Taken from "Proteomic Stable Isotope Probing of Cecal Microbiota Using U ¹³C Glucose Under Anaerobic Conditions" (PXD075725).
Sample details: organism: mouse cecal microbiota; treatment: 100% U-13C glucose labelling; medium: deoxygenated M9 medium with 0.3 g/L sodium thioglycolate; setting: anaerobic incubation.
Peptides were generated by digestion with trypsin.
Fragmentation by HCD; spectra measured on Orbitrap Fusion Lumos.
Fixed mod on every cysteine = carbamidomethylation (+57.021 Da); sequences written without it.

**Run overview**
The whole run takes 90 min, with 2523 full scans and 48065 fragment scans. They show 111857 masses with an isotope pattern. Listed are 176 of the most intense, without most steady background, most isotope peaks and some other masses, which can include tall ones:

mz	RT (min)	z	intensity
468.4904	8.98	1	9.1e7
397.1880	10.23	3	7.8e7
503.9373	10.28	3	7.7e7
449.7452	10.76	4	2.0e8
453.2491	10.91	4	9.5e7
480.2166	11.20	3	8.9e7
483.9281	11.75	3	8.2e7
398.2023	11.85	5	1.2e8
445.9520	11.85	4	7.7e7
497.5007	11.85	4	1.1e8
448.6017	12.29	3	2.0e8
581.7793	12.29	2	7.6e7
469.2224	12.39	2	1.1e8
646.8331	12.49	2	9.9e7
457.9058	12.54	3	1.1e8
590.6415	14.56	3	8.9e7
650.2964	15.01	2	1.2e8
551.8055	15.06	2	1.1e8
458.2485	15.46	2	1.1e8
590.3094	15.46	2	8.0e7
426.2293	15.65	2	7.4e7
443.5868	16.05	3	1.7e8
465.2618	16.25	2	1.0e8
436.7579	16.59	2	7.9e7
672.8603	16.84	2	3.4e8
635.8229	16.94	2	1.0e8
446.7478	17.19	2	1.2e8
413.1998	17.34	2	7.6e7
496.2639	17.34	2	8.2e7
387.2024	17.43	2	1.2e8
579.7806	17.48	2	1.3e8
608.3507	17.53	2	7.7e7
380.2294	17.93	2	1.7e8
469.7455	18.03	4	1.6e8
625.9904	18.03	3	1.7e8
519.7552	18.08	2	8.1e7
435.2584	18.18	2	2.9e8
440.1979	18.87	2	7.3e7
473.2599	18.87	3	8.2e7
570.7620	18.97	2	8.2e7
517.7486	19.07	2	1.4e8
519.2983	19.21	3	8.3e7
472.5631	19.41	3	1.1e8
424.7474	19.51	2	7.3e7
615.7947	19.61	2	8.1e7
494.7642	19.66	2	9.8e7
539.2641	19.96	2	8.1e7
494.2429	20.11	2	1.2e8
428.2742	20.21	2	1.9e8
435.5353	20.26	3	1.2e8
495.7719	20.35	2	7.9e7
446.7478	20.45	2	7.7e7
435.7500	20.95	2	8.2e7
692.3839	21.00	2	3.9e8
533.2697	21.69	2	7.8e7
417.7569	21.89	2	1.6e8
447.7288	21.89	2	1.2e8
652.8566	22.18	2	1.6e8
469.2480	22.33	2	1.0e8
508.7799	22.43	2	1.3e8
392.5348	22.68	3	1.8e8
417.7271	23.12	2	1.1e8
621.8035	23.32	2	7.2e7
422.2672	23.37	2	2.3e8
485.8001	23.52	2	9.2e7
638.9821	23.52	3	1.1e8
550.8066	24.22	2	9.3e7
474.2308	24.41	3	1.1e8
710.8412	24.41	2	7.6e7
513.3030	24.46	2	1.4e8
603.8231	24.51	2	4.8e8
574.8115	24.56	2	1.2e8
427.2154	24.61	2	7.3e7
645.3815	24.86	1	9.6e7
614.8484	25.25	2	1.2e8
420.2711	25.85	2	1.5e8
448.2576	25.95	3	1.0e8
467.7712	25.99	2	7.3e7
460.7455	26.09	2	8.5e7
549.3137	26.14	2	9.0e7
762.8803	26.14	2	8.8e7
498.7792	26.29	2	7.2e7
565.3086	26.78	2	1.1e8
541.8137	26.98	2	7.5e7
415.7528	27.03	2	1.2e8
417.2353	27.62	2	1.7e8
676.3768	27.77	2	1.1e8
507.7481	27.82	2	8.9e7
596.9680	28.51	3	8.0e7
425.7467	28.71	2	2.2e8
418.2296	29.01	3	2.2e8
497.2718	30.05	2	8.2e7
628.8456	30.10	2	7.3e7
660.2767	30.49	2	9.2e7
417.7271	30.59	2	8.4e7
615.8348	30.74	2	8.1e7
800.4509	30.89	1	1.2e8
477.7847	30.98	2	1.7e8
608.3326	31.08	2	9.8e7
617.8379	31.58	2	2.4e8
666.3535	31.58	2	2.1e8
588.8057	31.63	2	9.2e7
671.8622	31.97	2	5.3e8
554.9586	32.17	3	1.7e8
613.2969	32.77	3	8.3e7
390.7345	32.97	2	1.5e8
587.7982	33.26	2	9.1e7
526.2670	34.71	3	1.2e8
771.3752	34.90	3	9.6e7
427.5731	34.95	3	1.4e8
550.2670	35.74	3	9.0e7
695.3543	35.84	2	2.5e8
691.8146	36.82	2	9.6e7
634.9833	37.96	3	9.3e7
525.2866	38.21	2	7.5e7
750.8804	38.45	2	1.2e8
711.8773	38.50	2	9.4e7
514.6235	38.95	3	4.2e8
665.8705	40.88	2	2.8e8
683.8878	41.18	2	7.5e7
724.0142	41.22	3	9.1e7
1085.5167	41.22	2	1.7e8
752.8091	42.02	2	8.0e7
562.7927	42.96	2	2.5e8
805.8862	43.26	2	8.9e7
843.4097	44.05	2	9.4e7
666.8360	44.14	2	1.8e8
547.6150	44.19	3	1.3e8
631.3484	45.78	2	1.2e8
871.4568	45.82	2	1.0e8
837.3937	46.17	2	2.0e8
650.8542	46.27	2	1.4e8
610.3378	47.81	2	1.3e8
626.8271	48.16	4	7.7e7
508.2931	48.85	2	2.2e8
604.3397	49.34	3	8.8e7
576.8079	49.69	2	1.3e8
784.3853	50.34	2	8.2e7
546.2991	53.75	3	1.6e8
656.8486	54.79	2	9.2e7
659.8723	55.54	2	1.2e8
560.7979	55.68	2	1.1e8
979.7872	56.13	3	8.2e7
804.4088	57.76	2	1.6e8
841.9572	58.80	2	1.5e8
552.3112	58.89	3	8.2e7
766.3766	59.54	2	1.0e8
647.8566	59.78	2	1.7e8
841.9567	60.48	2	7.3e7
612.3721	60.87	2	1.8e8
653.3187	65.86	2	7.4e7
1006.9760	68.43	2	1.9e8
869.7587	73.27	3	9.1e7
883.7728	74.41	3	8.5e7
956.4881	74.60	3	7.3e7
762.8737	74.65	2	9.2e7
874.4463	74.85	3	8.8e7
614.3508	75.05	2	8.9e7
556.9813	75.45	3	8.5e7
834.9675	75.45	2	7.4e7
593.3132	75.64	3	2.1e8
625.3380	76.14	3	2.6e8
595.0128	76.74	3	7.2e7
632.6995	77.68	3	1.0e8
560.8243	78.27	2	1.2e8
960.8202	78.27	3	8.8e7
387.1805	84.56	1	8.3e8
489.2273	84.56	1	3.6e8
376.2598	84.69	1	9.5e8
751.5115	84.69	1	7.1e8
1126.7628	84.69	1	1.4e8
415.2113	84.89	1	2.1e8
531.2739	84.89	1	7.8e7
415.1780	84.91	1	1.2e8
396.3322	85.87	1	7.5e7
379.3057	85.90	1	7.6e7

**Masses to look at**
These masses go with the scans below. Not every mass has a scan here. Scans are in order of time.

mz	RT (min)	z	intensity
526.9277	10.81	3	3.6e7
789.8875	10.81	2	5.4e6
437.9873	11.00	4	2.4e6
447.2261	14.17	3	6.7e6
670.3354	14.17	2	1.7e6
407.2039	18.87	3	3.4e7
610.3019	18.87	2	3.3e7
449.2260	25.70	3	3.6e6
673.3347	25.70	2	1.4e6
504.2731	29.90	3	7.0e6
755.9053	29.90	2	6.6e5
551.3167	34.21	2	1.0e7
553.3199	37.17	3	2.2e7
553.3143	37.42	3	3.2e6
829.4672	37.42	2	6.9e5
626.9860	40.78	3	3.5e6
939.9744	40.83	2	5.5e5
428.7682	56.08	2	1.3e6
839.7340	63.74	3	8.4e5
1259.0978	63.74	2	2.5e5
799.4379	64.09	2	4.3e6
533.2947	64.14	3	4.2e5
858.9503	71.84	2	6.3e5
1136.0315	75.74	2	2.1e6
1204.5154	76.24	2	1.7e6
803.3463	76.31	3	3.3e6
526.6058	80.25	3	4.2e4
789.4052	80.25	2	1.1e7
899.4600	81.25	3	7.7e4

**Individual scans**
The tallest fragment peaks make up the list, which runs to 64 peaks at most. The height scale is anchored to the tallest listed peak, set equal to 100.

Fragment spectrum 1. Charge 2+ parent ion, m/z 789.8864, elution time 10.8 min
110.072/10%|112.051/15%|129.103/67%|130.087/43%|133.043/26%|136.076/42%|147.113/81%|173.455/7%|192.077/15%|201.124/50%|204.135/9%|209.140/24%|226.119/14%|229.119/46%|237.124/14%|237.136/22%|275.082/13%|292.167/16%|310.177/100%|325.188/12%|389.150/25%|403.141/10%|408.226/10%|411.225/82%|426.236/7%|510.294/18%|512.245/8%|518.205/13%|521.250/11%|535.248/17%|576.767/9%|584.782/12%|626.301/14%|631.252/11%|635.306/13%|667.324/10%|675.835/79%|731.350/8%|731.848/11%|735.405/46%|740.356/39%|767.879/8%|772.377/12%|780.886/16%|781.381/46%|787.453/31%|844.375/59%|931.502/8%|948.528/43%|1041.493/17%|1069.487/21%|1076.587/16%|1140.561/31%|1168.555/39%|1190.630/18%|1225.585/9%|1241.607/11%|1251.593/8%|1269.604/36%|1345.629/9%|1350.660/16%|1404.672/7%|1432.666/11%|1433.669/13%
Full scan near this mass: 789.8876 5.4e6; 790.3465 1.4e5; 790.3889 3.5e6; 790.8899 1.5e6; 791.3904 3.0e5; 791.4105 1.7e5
Match: VECNQGRPQVTYK (prob. 99%)
Annotated peaks:
147.11	y1
310.18	y2
411.23	y3
510.29	y4
735.41	y6
948.53	y8
1076.59	y9
1190.63	y10
1350.66	y11
675.84	y11^2
740.36	y12^2
229.12	b2
389.15	b3
631.25	b5
844.38	b7
1069.49	b9
535.25	b9^2
1168.56	b10
584.78	b10^2
1269.60	b11
635.31	b11^2
1432.67	b12
129.10	y1-18
130.09	y1-17
292.17	y2-18
931.50	y8-17
667.32	y11-17^2
731.35	y12-18^2
731.85	y12-17^2
1251.59	b11-18
626.30	b11-18^2
201.12	a2
1041.49	a9
1140.56	a10
1241.61	a11
1404.67	a12
780.89	precursor-18^2
781.38	precursor-17^2
226.12	int(PQ)
275.08	int(CN)
325.19	int(PQV)
403.14	int(CNQ)
426.24	int(PQVT)
133.04	imm(C(cam))
136.08	imm(Y)
1433.67	b12 M+1

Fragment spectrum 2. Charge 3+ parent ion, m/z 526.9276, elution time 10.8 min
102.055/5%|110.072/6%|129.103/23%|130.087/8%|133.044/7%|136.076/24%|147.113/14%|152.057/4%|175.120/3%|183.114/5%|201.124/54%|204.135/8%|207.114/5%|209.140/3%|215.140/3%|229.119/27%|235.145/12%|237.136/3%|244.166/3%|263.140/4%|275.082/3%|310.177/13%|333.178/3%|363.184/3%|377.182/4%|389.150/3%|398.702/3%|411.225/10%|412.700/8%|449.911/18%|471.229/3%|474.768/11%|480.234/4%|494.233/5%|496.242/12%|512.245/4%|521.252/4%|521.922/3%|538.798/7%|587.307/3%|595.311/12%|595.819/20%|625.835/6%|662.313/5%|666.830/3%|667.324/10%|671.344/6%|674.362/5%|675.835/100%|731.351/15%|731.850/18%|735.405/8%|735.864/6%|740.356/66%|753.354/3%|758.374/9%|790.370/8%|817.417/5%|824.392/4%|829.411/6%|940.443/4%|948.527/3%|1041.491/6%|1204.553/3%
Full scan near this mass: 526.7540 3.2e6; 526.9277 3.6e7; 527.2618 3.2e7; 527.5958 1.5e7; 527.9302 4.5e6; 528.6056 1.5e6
Same neutral mass as scan 1, at another charge and at about the same time. The peaks in common include that scan's b3, y1, y2, y3, y6, y8, y11^2 and y12^2.
Match: VECNQGRPQVTYK (prob. 99%)
Annotated peaks:
147.11	y1
310.18	y2
411.23	y3
735.41	y6
948.53	y8
474.77	y8^2
538.80	y9^2
595.82	y10^2
675.84	y11^2
740.36	y12^2
229.12	b2
389.15	b3
129.10	y1-18
130.09	y1-17
587.31	y10-17^2
666.83	y11-18^2
667.32	y11-17^2
731.35	y12-18^2
731.85	y12-17^2
201.12	a2
521.25	precursor-17^3
275.08	int(CN)
102.06	imm(E)
133.04	imm(C(cam))
136.08	imm(Y)

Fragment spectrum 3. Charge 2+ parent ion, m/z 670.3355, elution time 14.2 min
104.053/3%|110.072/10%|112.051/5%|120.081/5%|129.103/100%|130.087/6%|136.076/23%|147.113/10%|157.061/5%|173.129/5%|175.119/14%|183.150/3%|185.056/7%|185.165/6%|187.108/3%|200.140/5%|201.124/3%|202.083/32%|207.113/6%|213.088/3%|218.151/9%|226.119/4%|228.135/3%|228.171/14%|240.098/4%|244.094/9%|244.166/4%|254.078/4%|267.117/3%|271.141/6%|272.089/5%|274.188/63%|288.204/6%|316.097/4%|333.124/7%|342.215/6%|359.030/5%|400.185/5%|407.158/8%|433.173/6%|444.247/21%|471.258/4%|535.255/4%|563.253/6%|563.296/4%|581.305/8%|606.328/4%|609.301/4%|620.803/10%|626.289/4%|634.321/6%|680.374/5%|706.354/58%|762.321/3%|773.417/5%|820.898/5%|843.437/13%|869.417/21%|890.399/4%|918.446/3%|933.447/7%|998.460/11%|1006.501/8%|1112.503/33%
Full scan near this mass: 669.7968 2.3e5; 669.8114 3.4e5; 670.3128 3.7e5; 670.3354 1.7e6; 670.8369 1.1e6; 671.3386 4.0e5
Match: VKNEYPGYDVR (prob. 99%)
Annotated peaks:
175.12	y1
274.19	y2
609.30	y5
706.35	y6
869.42	y7
998.46	y8
1112.50	y9
620.80	y10^2
228.17	b2
342.22	b3
471.26	b4
634.32	b5
535.26	y4-17
933.45	b8-18
606.33	a5
244.09	int(NE)
407.16	int(NEY)
433.17	int(PGYD)
136.08	imm(Y)

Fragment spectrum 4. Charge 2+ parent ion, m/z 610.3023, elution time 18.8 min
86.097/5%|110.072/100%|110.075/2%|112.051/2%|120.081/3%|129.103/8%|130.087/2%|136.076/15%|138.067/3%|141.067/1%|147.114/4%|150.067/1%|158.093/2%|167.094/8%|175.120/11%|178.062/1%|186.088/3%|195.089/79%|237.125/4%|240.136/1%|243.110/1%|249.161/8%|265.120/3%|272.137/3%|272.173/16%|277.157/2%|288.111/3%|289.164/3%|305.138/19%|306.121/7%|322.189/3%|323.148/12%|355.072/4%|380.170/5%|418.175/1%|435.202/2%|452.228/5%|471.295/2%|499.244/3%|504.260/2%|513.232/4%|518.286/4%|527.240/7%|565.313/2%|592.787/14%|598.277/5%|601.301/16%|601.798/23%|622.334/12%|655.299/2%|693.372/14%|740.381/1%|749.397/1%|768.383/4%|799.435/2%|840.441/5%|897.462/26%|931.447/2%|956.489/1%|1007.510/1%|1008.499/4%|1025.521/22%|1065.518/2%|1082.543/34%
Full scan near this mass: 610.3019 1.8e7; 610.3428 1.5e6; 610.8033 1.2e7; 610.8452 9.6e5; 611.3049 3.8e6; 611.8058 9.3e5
Match: HGQGFAGLYNR (prob. 99%)
Annotated peaks:
175.12	y1
289.16	y2
452.23	y3
565.31	y4
622.33	y5
693.37	y6
840.44	y7
897.46	y8
1025.52	y9
1082.54	y10
195.09	b2
323.15	b3
380.17	b4
527.24	b5
598.28	b6
655.30	b7
768.38	b8
931.45	b9
158.09	y1-17
272.14	y2-17
435.20	y3-17
1008.50	y9-17
1065.52	y10-17
305.14	b3-18
306.12	b3-17
167.09	a2
499.24	a5
601.30	precursor-18^2
186.09	int(GQ)
243.11	int(GQG)
249.16	int(LY-28)
277.16	int(LY)
86.10	imm(L/I)
110.07	imm(H)
120.08	imm(F)
136.08	imm(Y)
601.80	precursor-18^2 M+1

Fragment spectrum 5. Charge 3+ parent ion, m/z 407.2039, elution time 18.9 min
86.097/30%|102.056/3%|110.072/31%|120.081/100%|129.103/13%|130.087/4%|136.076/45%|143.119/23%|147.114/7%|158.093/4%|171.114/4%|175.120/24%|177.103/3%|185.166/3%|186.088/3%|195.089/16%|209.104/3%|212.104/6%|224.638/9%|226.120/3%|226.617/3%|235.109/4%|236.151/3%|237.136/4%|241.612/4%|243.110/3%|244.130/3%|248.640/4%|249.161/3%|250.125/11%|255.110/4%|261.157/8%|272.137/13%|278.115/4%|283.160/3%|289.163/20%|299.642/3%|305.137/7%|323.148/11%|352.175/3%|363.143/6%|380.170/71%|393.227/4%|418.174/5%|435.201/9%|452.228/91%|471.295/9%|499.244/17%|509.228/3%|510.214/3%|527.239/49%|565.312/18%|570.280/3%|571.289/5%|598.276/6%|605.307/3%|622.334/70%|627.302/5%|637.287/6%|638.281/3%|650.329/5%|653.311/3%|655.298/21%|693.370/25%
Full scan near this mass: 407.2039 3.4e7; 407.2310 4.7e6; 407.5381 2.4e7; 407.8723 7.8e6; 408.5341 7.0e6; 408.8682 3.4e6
The same neutral mass as scan 4, at another charge and at about the same time. Recurring here: that scan's b6, b7, y1, y2, y3, y4, y5 and y6.
Match: HGQGFAGLYNR (prob. 99%)
Annotated peaks:
175.12	y1
289.16	y2
452.23	y3
226.62	y3^2
565.31	y4
283.16	y4^2
622.33	y5
693.37	y6
195.09	b2
323.15	b3
380.17	b4
527.24	b5
598.28	b6
299.64	b6^2
655.30	b7
158.09	y1-17
272.14	y2-17
435.20	y3-17
605.31	y5-17
305.14	b3-18
363.14	b4-17
509.23	b5-18
510.21	b5-17
637.29	b7-18
352.18	a4
499.24	a5
570.28	a6
627.30	a7
143.12	int(GL-28)
171.11	int(GL)
186.09	int(GQ)
243.11	int(GQG)
278.12	int(YN)
86.10	imm(L/I)
110.07	imm(H)
120.08	imm(F)
136.08	imm(Y)

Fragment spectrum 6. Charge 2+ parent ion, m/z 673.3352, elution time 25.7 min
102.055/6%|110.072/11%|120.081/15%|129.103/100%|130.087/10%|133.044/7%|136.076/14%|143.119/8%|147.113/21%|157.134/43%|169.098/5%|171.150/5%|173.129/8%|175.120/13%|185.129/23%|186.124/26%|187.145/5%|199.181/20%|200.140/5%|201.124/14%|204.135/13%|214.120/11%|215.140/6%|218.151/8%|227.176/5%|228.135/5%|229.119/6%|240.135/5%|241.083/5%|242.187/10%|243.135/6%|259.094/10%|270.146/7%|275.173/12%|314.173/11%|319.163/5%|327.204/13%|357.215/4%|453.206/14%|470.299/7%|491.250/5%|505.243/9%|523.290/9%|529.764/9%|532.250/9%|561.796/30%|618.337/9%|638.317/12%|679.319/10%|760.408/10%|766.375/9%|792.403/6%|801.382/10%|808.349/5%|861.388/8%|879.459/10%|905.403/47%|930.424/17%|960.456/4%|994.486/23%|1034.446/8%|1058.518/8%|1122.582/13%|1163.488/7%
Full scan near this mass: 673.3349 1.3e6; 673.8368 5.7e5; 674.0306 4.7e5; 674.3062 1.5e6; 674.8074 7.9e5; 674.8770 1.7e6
Match: SSIKEYFSEAGK (prob. 99%)
Annotated peaks:
147.11	y1
204.14	y2
275.17	y3
491.25	y5
638.32	y6
801.38	y7
930.42	y8
1058.52	y9
529.76	y9^2
129.10	y1-18
130.09	y1-17
186.12	y2-18
270.15	b3-18
102.06	imm(E)
120.08	imm(F)
136.08	imm(Y)
Probably co-isolated: ALEDPTSEWGDK (2+), giving b2 185.13, b3 314.17, y3 319.16, y4 505.24, y9 1034.45, y10 1163.49

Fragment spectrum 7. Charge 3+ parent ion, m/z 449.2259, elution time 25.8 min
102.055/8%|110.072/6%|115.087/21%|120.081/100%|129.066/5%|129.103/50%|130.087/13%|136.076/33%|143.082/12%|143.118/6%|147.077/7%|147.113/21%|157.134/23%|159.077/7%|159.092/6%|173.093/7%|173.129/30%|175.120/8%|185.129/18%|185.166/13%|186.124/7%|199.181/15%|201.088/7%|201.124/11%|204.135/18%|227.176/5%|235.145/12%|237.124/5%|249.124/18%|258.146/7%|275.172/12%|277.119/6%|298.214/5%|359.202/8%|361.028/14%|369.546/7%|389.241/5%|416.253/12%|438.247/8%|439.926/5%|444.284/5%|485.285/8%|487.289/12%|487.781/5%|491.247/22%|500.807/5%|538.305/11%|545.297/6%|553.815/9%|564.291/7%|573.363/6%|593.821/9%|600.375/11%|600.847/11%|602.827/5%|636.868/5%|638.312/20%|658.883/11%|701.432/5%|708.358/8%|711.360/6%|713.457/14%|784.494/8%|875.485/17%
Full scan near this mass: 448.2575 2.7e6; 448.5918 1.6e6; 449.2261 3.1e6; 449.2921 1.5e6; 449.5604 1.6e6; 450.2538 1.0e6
The same neutral mass as scan 6, at another charge and at about the same time. Recurring here: scan 6's y1, y2, y3, y5 and y6.
Match: SSIKEYFSEAGK (prob. 99%)
Annotated peaks:
147.11	y1
204.14	y2
275.17	y3
491.25	y5
638.31	y6
416.25	b4
545.30	b5
708.36	b6
129.10	y1-18
130.09	y1-17
186.12	y2-18
258.15	y3-17
237.12	y5-18^2
147.08	a2
102.06	imm(E)
120.08	imm(F)
136.08	imm(Y)

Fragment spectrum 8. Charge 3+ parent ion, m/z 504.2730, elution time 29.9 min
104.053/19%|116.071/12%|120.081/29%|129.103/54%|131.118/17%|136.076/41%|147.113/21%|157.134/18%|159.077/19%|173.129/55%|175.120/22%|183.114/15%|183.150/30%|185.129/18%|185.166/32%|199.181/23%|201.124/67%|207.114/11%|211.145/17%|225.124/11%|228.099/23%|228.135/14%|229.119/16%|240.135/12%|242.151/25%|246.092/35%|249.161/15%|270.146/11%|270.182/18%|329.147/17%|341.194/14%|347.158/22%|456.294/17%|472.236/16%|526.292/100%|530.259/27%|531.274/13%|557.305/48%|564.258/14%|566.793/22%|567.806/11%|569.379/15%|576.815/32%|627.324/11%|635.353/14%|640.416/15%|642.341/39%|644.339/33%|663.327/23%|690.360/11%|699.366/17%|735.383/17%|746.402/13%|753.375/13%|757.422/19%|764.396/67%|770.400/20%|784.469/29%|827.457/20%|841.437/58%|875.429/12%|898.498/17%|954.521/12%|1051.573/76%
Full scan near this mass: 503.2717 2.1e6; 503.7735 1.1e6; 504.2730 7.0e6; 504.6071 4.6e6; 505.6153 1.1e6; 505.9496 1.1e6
Match: ISSATPIAQGLMGHK (prob. 99%)
Annotated peaks:
147.11	y1
341.19	y3
472.24	y4
642.34	y6
770.40	y7
841.44	y8
954.52	y9
1051.57	y10
526.29	y10^2
576.82	y11^2
699.37	y14^2
201.12	b2
129.10	y1-18
753.38	y7-17
567.81	y11-18^2
690.36	y14-18^2
183.11	b2-18
270.15	b3-18
173.13	a2
347.16	int(SSAT)
104.05	imm(M)

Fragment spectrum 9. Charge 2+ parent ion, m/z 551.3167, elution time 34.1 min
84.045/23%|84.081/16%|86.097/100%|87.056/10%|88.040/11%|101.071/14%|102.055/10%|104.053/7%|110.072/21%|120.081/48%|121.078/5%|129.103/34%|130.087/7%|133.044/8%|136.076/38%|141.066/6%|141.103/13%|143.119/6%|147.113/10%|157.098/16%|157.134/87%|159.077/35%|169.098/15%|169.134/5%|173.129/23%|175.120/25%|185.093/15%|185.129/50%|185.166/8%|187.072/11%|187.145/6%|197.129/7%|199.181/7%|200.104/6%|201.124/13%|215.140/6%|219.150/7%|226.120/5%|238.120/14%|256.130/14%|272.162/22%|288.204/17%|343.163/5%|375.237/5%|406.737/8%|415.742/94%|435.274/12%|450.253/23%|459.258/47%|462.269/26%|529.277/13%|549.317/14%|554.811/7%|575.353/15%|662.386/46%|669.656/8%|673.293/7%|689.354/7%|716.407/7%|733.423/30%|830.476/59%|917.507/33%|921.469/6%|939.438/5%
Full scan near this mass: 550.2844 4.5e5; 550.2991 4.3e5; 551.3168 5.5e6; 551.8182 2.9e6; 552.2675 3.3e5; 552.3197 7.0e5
Match: ALSPASISSIR (prob. 99%)
Annotated peaks:
175.12	y1
288.20	y2
375.24	y3
462.27	y4
575.35	y5
662.39	y6
733.42	y7
830.48	y8
415.74	y8^2
917.51	y9
459.26	y9^2
185.13	b2
272.16	b3
406.74	y8-18^2
450.25	y9-18^2
157.13	a2
141.07	int(AS-18)
141.10	int(PA-28)
157.10	int(SP-28)
159.08	int(AS)
169.10	int(PA)
173.13	int(LS-28)
185.09	int(SP)
201.12	int(LS)
238.12	int(SPA-18)
256.13	int(SPA)
343.16	int(SPAS)
86.10	imm(L/I)

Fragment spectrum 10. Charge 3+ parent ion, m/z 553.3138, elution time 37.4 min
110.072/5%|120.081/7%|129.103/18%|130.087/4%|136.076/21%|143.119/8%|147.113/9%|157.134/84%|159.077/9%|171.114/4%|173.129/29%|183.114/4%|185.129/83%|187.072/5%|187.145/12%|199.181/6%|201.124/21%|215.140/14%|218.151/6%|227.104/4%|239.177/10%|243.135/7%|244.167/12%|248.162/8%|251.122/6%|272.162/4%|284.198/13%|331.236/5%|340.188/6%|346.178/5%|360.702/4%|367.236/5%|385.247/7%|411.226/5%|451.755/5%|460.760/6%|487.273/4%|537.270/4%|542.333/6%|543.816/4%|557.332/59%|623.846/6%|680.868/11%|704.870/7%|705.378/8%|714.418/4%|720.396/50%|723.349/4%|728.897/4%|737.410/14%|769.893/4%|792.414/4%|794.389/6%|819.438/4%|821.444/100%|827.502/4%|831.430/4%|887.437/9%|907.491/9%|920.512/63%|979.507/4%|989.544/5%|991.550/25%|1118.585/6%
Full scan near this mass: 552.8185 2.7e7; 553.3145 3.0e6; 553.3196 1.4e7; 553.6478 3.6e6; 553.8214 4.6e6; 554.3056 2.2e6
Match: ALINKEGLNYGQLPK (prob. 99%)
Annotated peaks:
147.11	y1
244.17	y2
542.33	y5
819.44	y7
989.54	y9
1118.59	y10
623.85	y11^2
680.87	y12^2
737.41	y13^2
185.13	b2
129.10	y1-18
130.09	y1-17
728.90	y13-17^2
157.13	a2
136.08	imm(Y)
Probably co-isolated: LAVTYPEIAK (2+), giving y2 218.15, b3 284.20, y3 331.24, b4 385.25, y5 557.33, y6 720.40, y7 821.44, y8 920.51, y9 991.55

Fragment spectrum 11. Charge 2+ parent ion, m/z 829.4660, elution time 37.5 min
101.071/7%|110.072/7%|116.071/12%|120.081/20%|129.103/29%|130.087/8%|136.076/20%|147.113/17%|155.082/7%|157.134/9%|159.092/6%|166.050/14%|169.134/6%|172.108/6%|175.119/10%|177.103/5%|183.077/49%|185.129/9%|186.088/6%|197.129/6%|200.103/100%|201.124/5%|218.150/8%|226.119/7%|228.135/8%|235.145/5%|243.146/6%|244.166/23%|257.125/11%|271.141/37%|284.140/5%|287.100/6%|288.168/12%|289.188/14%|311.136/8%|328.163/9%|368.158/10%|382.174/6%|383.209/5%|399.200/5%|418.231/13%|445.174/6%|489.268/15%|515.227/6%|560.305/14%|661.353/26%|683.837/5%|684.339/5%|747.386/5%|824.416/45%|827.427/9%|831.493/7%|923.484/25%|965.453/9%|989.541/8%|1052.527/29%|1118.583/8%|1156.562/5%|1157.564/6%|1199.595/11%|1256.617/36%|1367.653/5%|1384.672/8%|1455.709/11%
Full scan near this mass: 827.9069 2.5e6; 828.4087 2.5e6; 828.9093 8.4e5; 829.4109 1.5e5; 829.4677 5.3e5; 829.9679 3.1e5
Same neutral mass as scan 10, at another charge and at about the same time. Recurring here: scan 10's b2, y1, y2, y9 and y10.
Match: ALINKEGLNYGQLPK (prob. 90%)
Annotated peaks:
147.11	y1
244.17	y2
989.54	y9
1118.58	y10
185.13	b2
129.10	y1-18
130.09	y1-17
157.13	a2
101.07	imm(Q)
136.08	imm(Y)

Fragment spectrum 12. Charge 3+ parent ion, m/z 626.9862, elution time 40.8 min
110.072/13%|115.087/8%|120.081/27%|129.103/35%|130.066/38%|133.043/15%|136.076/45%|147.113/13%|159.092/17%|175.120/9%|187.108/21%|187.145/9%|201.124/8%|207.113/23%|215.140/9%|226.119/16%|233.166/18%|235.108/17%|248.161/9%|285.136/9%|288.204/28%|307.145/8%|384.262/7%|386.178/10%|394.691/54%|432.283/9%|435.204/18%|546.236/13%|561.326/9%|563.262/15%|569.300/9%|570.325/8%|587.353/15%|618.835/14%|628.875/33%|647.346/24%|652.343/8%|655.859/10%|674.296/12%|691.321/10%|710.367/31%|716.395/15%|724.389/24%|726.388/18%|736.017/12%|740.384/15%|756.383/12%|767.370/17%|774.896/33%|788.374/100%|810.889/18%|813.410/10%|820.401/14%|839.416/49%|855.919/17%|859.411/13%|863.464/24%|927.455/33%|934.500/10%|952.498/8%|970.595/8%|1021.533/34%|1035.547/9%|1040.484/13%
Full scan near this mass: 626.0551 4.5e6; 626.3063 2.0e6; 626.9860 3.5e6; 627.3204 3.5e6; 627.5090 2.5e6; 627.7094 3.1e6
Match: KAALADADGNIDYEALTK (prob. 99%)
Annotated peaks:
147.11	y1
248.16	y2
432.28	y4
561.33	y5
724.39	y6
839.42	y7
952.50	y8
384.26	b4
570.33	b6
756.38	b8
813.41	b9
927.46	b10
129.10	y1-18
136.08	imm(Y)

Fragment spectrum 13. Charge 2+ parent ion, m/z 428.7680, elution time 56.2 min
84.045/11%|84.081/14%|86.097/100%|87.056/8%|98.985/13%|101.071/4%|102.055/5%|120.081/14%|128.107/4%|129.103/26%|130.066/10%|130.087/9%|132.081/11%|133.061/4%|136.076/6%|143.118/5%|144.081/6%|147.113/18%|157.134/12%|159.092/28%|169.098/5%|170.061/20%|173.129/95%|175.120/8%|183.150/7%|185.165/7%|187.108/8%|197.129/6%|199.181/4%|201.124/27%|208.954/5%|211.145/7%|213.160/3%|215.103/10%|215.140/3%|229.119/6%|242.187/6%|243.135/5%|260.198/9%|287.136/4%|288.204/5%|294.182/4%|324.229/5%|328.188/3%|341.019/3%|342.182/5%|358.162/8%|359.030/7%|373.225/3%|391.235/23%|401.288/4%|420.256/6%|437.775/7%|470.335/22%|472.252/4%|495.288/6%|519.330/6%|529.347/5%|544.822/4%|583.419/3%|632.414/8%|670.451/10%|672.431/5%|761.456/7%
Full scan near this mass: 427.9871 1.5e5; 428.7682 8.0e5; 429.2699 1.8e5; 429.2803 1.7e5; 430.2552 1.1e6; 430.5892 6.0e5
Match: WSIPIIK (prob. 85%); else other (prob. 15%)
Annotated peaks:
147.11	y1
260.20	y2
470.34	y4
583.42	y5
670.45	y6
129.10	y1-18
130.09	y1-17
242.19	y2-18
420.26	precursor-17^2
324.23	int(IPI)
84.08	imm(K-17)
86.10	imm(L/I)
159.09	imm(W)

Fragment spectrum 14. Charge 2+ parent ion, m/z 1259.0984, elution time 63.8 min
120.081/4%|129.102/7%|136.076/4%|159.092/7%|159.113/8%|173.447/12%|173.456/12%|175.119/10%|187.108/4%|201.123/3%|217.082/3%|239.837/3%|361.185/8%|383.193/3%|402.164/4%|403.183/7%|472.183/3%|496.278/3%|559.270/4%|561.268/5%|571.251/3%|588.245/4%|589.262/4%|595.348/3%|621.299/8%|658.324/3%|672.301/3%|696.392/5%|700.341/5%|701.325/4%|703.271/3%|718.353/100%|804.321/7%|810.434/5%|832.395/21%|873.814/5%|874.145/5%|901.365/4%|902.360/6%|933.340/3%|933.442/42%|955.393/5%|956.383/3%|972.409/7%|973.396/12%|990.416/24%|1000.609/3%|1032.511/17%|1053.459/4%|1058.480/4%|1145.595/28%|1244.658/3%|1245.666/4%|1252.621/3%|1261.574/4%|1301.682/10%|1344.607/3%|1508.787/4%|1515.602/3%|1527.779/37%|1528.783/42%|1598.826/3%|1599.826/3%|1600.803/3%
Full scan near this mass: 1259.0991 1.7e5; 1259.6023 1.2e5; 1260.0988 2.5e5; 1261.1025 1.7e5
Match: SVTDWTDNAPEGVLVTNPPYGER (prob. 99%)
Annotated peaks:
175.12	y1
361.19	y3
621.30	y5
718.35	y6
832.40	y7
933.44	y8
1032.51	y9
1145.60	y10
1244.66	y11
1301.68	y12
1527.78	y14
1598.83	y15
187.11	b2
403.18	b4
589.26	b5
990.42	b9
700.34	y6-18
701.33	y6-17
571.25	b5-18
672.30	b6-18
901.37	b8-18
902.36	b8-17
972.41	b9-18
973.40	b9-17
159.11	a2
561.27	a5
201.12	int(VT)
217.08	int(TD)
383.19	int(PEGV)
402.16	int(TDNA)
496.28	int(PEGVL)
595.35	int(PEGVLV)
136.08	imm(Y)
159.09	imm(W)
1245.67	y11 M+1
1528.78	y14 M+1
1599.83	y15 M+1

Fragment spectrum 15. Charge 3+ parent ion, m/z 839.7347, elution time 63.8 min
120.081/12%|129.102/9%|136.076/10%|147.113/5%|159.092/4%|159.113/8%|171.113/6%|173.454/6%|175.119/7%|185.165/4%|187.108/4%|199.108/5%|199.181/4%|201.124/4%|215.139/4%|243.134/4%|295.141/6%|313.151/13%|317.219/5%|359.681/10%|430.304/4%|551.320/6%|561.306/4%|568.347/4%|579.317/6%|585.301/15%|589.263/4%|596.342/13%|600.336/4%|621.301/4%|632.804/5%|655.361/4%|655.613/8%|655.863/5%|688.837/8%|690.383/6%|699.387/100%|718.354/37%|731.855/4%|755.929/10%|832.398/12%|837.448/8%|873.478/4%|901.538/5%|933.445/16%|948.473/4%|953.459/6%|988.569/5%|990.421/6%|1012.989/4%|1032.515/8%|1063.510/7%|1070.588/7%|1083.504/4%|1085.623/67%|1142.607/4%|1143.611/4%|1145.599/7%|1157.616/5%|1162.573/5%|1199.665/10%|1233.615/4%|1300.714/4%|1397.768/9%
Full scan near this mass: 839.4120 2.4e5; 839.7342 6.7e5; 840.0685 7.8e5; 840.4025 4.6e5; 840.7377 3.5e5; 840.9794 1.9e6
The same neutral mass as scan 14, at another charge and at about the same time. The peaks in common include scan 14's b9, y1, y5, y6, y7, y8, y9 and y10.
Match: SVTDWTDNAPEGVLVTNPPYGER (prob. 90%)
Annotated peaks:
175.12	y1
621.30	y5
718.35	y6
359.68	y6^2
832.40	y7
933.45	y8
1032.52	y9
1145.60	y10
187.11	b2
589.26	b5
990.42	b9
159.11	a2
295.14	int(TNP-18)
313.15	int(TNP)
136.08	imm(Y)
159.09	imm(W)

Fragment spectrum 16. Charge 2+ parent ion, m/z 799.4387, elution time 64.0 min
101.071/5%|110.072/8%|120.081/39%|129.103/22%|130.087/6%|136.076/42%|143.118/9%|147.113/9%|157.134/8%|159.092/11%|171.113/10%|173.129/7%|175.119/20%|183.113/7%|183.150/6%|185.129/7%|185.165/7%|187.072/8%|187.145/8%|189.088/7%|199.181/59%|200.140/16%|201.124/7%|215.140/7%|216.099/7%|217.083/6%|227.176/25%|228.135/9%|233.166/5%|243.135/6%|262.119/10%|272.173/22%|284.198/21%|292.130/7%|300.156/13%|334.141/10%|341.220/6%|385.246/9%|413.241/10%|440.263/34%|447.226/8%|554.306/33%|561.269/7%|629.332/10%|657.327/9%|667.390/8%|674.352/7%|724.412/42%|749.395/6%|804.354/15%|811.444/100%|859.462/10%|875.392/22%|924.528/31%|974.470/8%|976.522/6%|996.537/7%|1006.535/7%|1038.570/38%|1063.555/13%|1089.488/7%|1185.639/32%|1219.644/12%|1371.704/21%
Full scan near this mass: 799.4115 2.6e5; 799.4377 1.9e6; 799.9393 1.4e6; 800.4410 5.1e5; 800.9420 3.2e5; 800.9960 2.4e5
Match: LLGEFNLSGINPAPR (prob. 99%)
Annotated peaks:
175.12	y1
272.17	y2
440.26	y4
554.31	y5
667.39	y6
724.41	y7
811.44	y8
924.53	y9
1038.57	y10
1185.64	y11
1371.70	y13
227.18	b2
284.20	b3
413.24	b4
674.35	b6
657.33	b6-17
199.18	a2
385.25	a4
143.12	int(LG-28)
171.11	int(LG)
173.13	int(LS-28)
183.11	int(LS-18)
187.07	int(GE)
200.14	int(NL-28)
201.12	int(LS)
228.14	int(NL)
262.12	int(FN)
300.16	int(LGE)
334.14	int(GEF)
447.23	int(LGEF)
120.08	imm(F)

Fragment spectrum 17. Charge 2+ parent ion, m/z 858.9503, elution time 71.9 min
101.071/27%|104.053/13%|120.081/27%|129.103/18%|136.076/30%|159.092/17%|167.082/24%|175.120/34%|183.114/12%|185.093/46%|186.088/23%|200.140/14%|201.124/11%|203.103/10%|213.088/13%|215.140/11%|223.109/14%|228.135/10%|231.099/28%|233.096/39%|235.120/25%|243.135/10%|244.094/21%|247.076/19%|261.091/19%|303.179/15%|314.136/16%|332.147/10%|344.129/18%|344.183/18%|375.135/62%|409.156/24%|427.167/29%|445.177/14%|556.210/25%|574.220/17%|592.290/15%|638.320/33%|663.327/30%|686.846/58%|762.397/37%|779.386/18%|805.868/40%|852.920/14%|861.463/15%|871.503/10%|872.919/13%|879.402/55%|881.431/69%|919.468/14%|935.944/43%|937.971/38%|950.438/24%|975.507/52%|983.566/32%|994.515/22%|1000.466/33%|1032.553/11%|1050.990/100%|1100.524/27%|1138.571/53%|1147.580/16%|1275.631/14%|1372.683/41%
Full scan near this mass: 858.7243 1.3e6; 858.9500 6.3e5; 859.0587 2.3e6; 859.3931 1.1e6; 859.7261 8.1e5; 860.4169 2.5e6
Match: ANITGIDLSAGMLDVAR (prob. 90%)
Annotated peaks:
175.12	y1
919.47	y9
1032.55	y10
1147.58	y11
186.09	b2
1372.68	b14
104.05	imm(M)

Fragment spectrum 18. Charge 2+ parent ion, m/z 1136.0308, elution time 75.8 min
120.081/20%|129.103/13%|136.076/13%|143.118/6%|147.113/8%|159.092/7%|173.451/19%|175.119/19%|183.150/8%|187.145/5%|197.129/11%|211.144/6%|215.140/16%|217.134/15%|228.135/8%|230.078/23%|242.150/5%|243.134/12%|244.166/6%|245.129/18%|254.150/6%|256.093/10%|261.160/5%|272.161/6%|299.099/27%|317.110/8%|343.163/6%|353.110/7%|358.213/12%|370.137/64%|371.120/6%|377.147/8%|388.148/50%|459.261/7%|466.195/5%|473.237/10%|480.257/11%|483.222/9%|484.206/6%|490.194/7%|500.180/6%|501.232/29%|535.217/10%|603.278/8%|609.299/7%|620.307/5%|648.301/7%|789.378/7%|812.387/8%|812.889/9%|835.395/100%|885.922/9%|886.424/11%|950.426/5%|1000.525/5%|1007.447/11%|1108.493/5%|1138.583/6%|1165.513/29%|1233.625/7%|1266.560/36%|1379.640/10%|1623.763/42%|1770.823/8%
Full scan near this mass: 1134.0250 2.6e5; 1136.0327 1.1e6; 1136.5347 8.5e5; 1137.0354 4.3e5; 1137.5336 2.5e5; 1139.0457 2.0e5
Match: NDSAIFPFITGTGDPEESAFR (prob. 99%)
Annotated peaks:
175.12	y1
480.26	y4
609.30	y5
835.40	y7
950.43	y8
1007.45	y9
1108.49	y10
1165.51	y11
1266.56	y12
1379.64	y13
1623.76	y15
812.39	y15^2
1770.82	y16
885.92	y16^2
230.08	b2
317.11	b3
388.15	b4
501.23	b5
648.30	b6
299.10	b3-18
370.14	b4-18
371.12	b4-17
483.22	b5-18
484.21	b5-17
473.24	a5
620.31	a6
187.15	int(IT-28)
197.13	int(IT-18)
215.14	int(IT)
217.13	int(FP-28)
245.13	int(FP)
254.15	int(SAI-18)
261.16	int(IF)
272.16	int(SAI)
358.21	int(IFP)
459.26	int(PFIT)
120.08	imm(F)
812.89	y15^2 M+1
886.42	y16^2 M+1

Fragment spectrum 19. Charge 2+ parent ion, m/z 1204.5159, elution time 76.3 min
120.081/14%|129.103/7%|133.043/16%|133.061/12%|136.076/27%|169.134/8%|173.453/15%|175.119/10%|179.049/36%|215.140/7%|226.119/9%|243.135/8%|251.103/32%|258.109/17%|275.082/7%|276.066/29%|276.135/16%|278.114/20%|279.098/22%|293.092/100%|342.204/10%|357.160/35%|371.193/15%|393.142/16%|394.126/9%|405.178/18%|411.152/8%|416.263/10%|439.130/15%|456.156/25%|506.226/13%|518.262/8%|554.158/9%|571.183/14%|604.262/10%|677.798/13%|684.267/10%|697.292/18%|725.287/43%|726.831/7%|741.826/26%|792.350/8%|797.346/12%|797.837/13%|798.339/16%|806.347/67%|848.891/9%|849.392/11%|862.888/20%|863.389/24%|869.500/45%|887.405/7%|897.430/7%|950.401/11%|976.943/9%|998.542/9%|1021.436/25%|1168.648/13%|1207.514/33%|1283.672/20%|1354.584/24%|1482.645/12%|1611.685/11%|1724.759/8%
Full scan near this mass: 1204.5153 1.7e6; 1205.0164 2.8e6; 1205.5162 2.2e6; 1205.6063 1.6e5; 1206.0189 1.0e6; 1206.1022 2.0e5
Match: CPVCAHPQAWFQELIDYNC (prob. 99%)
Annotated peaks:
179.05	y1
293.09	y2
456.16	y3
571.18	y4
684.27	y5
797.35	y6
357.16	b3
725.29	b6
950.40	b8
1021.44	b9
1207.51	b10
604.26	b10^2
1354.58	b11
677.80	b11^2
1482.65	b12
741.83	b12^2
1611.69	b13
806.35	b13^2
1724.76	b14
862.89	b14^2
976.94	b16^2
275.08	y2-18
276.07	y2-17
439.13	y3-17
554.16	y4-17
797.84	b13-17^2
133.04	a1
697.29	a6
226.12	int(PQ)
243.14	int(EL)
251.10	int(DY-28)
258.11	int(QE)
276.14	int(FQ)
278.11	int(YN)
279.10	int(DY)
342.20	int(LID)
371.19	int(QEL)
393.14	int(DYN)
405.18	int(FQE)
506.23	int(IDYN)
518.26	int(FQEL)
120.08	imm(F)
136.08	imm(Y)
798.34	b13-17^2 M+1
863.39	b14^2 M+1
Probably co-isolated: ITNEYFENLNGLEPGWILQR (2+), giving y1 175.12, b2 215.14, y3 416.26, y7 869.50, y8 998.54, y10 1168.65

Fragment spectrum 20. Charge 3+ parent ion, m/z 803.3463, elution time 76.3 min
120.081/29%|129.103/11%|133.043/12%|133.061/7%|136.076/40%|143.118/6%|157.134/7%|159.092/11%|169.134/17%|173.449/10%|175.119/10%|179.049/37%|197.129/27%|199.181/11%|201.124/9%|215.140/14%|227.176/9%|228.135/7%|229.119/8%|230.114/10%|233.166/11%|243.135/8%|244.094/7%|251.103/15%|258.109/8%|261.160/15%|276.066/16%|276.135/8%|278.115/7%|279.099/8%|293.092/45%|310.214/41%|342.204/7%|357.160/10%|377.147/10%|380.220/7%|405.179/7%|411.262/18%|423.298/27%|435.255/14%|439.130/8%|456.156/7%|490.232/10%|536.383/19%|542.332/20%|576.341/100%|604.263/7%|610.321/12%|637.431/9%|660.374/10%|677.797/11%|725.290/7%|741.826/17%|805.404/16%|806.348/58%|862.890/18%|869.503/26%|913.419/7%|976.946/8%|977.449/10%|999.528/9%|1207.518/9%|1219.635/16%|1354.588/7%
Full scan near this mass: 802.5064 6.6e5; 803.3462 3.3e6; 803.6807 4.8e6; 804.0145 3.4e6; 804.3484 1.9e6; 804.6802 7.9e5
The same neutral mass as scan 19, in a different charge state and at about the same time. Recurring here: scan 19's b11^2, b12^2, b13^2, b14^2, b16^2, y1, y2 and y3.
Match: CPVCAHPQAWFQELIDYNC (prob. 99%)
Annotated peaks:
179.05	y1
293.09	y2
456.16	y3
357.16	b3
725.29	b6
1207.52	b10
604.26	b10^2
1354.59	b11
677.80	b11^2
741.83	b12^2
806.35	b13^2
862.89	b14^2
976.95	b16^2
276.07	y2-17
439.13	y3-17
133.04	a1
342.20	int(LID)
405.18	int(FQE)
120.08	imm(F)
136.08	imm(Y)
159.09	imm(W)
977.45	b16^2 M+1

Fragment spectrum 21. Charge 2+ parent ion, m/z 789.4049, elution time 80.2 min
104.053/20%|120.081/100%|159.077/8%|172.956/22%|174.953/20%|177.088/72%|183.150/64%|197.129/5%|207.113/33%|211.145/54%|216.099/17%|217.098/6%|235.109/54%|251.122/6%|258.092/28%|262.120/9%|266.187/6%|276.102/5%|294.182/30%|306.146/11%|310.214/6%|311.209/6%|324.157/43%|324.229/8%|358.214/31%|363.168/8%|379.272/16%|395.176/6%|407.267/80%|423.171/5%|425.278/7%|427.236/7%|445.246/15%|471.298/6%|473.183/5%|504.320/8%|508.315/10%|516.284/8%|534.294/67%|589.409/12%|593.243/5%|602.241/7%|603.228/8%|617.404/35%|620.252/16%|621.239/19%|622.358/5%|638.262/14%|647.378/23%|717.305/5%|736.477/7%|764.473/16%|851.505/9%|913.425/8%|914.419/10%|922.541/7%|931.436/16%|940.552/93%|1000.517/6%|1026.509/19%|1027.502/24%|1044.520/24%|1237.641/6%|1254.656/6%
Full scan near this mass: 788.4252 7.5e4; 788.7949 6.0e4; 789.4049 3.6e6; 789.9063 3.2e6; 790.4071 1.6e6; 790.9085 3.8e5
Match: GSMFNTPPVLPIFSA (prob. 99%)
Annotated peaks:
177.09	y2
324.16	y3
534.29	y5
647.38	y6
940.55	y9
276.10	b3
423.17	b4
638.26	b6
931.44	b9
1044.52	b10
1254.66	b12
159.08	y2-18
306.15	y3-18
516.28	y5-18
922.54	y9-18
258.09	b3-18
620.25	b6-18
621.24	b6-17
717.31	b7-18
913.43	b9-18
914.42	b9-17
1026.51	b10-18
1027.50	b10-17
1237.64	b12-17
395.18	a4
183.15	int(LP-28)
197.13	int(PV)
207.11	int(FS-28)
211.15	int(LP)
216.10	int(NT)
217.10	int(FS-18)
235.11	int(FS)
262.12	int(FN)
294.18	int(PPV)
310.21	int(PVL)
324.23	int(LPI)
358.21	int(PIF)
363.17	int(FNT)
407.27	int(PPVL)
445.25	int(PIFS)
471.30	int(LPIF)
504.32	int(PPVLP)
617.40	int(PPVLPI)
104.05	imm(M)
120.08	imm(F)

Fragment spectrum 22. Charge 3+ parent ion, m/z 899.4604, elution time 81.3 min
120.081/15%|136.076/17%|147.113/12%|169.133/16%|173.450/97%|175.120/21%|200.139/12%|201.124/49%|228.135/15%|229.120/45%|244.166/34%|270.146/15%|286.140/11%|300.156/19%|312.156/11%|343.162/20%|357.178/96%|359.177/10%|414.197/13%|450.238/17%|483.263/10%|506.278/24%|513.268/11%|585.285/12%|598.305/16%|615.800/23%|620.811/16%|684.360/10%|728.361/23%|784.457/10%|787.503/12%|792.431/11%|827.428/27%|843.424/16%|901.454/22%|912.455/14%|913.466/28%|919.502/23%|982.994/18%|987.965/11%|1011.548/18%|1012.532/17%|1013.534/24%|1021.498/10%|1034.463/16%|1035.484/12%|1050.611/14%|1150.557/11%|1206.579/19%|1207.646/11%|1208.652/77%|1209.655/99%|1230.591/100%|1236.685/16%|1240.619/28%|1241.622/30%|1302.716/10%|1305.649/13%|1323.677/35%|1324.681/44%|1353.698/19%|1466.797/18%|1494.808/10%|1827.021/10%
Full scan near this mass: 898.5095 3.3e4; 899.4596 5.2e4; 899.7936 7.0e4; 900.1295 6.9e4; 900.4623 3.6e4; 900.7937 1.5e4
Match: RDDIEVVAINDLLPVDYMAYMLK (prob. 90%)
Annotated peaks:
147.11	y1
1034.46	y8
1230.59	y10
615.80	y10^2
843.42	y14^2
728.36	b6
827.43	b7
1011.55	b9
506.28	b9^2
1240.62	b11
620.81	b11^2
1353.70	b12
1466.80	b13
312.16	int(PVD)
343.16	int(IND)
414.20	int(AIND)
136.08	imm(Y)
1241.62	b11 M+1

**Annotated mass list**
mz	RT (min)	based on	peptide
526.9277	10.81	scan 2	VECNQGRPQVTYK
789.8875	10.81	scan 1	VECNQGRPQVTYK
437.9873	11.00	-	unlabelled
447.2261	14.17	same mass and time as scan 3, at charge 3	VKNEYPGYDVR
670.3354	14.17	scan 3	VKNEYPGYDVR
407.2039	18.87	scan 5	HGQGFAGLYNR
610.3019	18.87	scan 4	HGQGFAGLYNR
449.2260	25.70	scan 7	SSIKEYFSEAGK
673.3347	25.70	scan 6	SSIKEYFSEAGK
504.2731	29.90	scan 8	ISSATPIAQGLMGHK
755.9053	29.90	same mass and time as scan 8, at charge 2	ISSATPIAQGLMGHK
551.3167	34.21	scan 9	ALSPASISSIR
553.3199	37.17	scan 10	ALINKEGLNYGQLPK
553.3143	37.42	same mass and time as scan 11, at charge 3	ALINKEGLNYGQLPK
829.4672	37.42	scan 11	ALINKEGLNYGQLPK
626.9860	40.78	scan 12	KAALADADGNIDYEALTK
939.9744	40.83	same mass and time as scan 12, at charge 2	KAALADADGNIDYEALTK
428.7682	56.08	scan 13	WSIPIIK
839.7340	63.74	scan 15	SVTDWTDNAPEGVLVTNPPYGER
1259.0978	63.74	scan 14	SVTDWTDNAPEGVLVTNPPYGER
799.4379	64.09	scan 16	LLGEFNLSGINPAPR
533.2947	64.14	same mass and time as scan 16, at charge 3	LLGEFNLSGINPAPR
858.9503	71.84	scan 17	ANITGIDLSAGMLDVAR
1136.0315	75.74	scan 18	NDSAIFPFITGTGDPEESAFR
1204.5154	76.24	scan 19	CPVCAHPQAWFQELIDYNC
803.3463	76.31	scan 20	CPVCAHPQAWFQELIDYNC
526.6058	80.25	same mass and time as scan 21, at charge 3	GSMFNTPPVLPIFSA
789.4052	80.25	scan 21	GSMFNTPPVLPIFSA
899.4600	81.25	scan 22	RDDIEVVAINDLLPVDYMAYMLK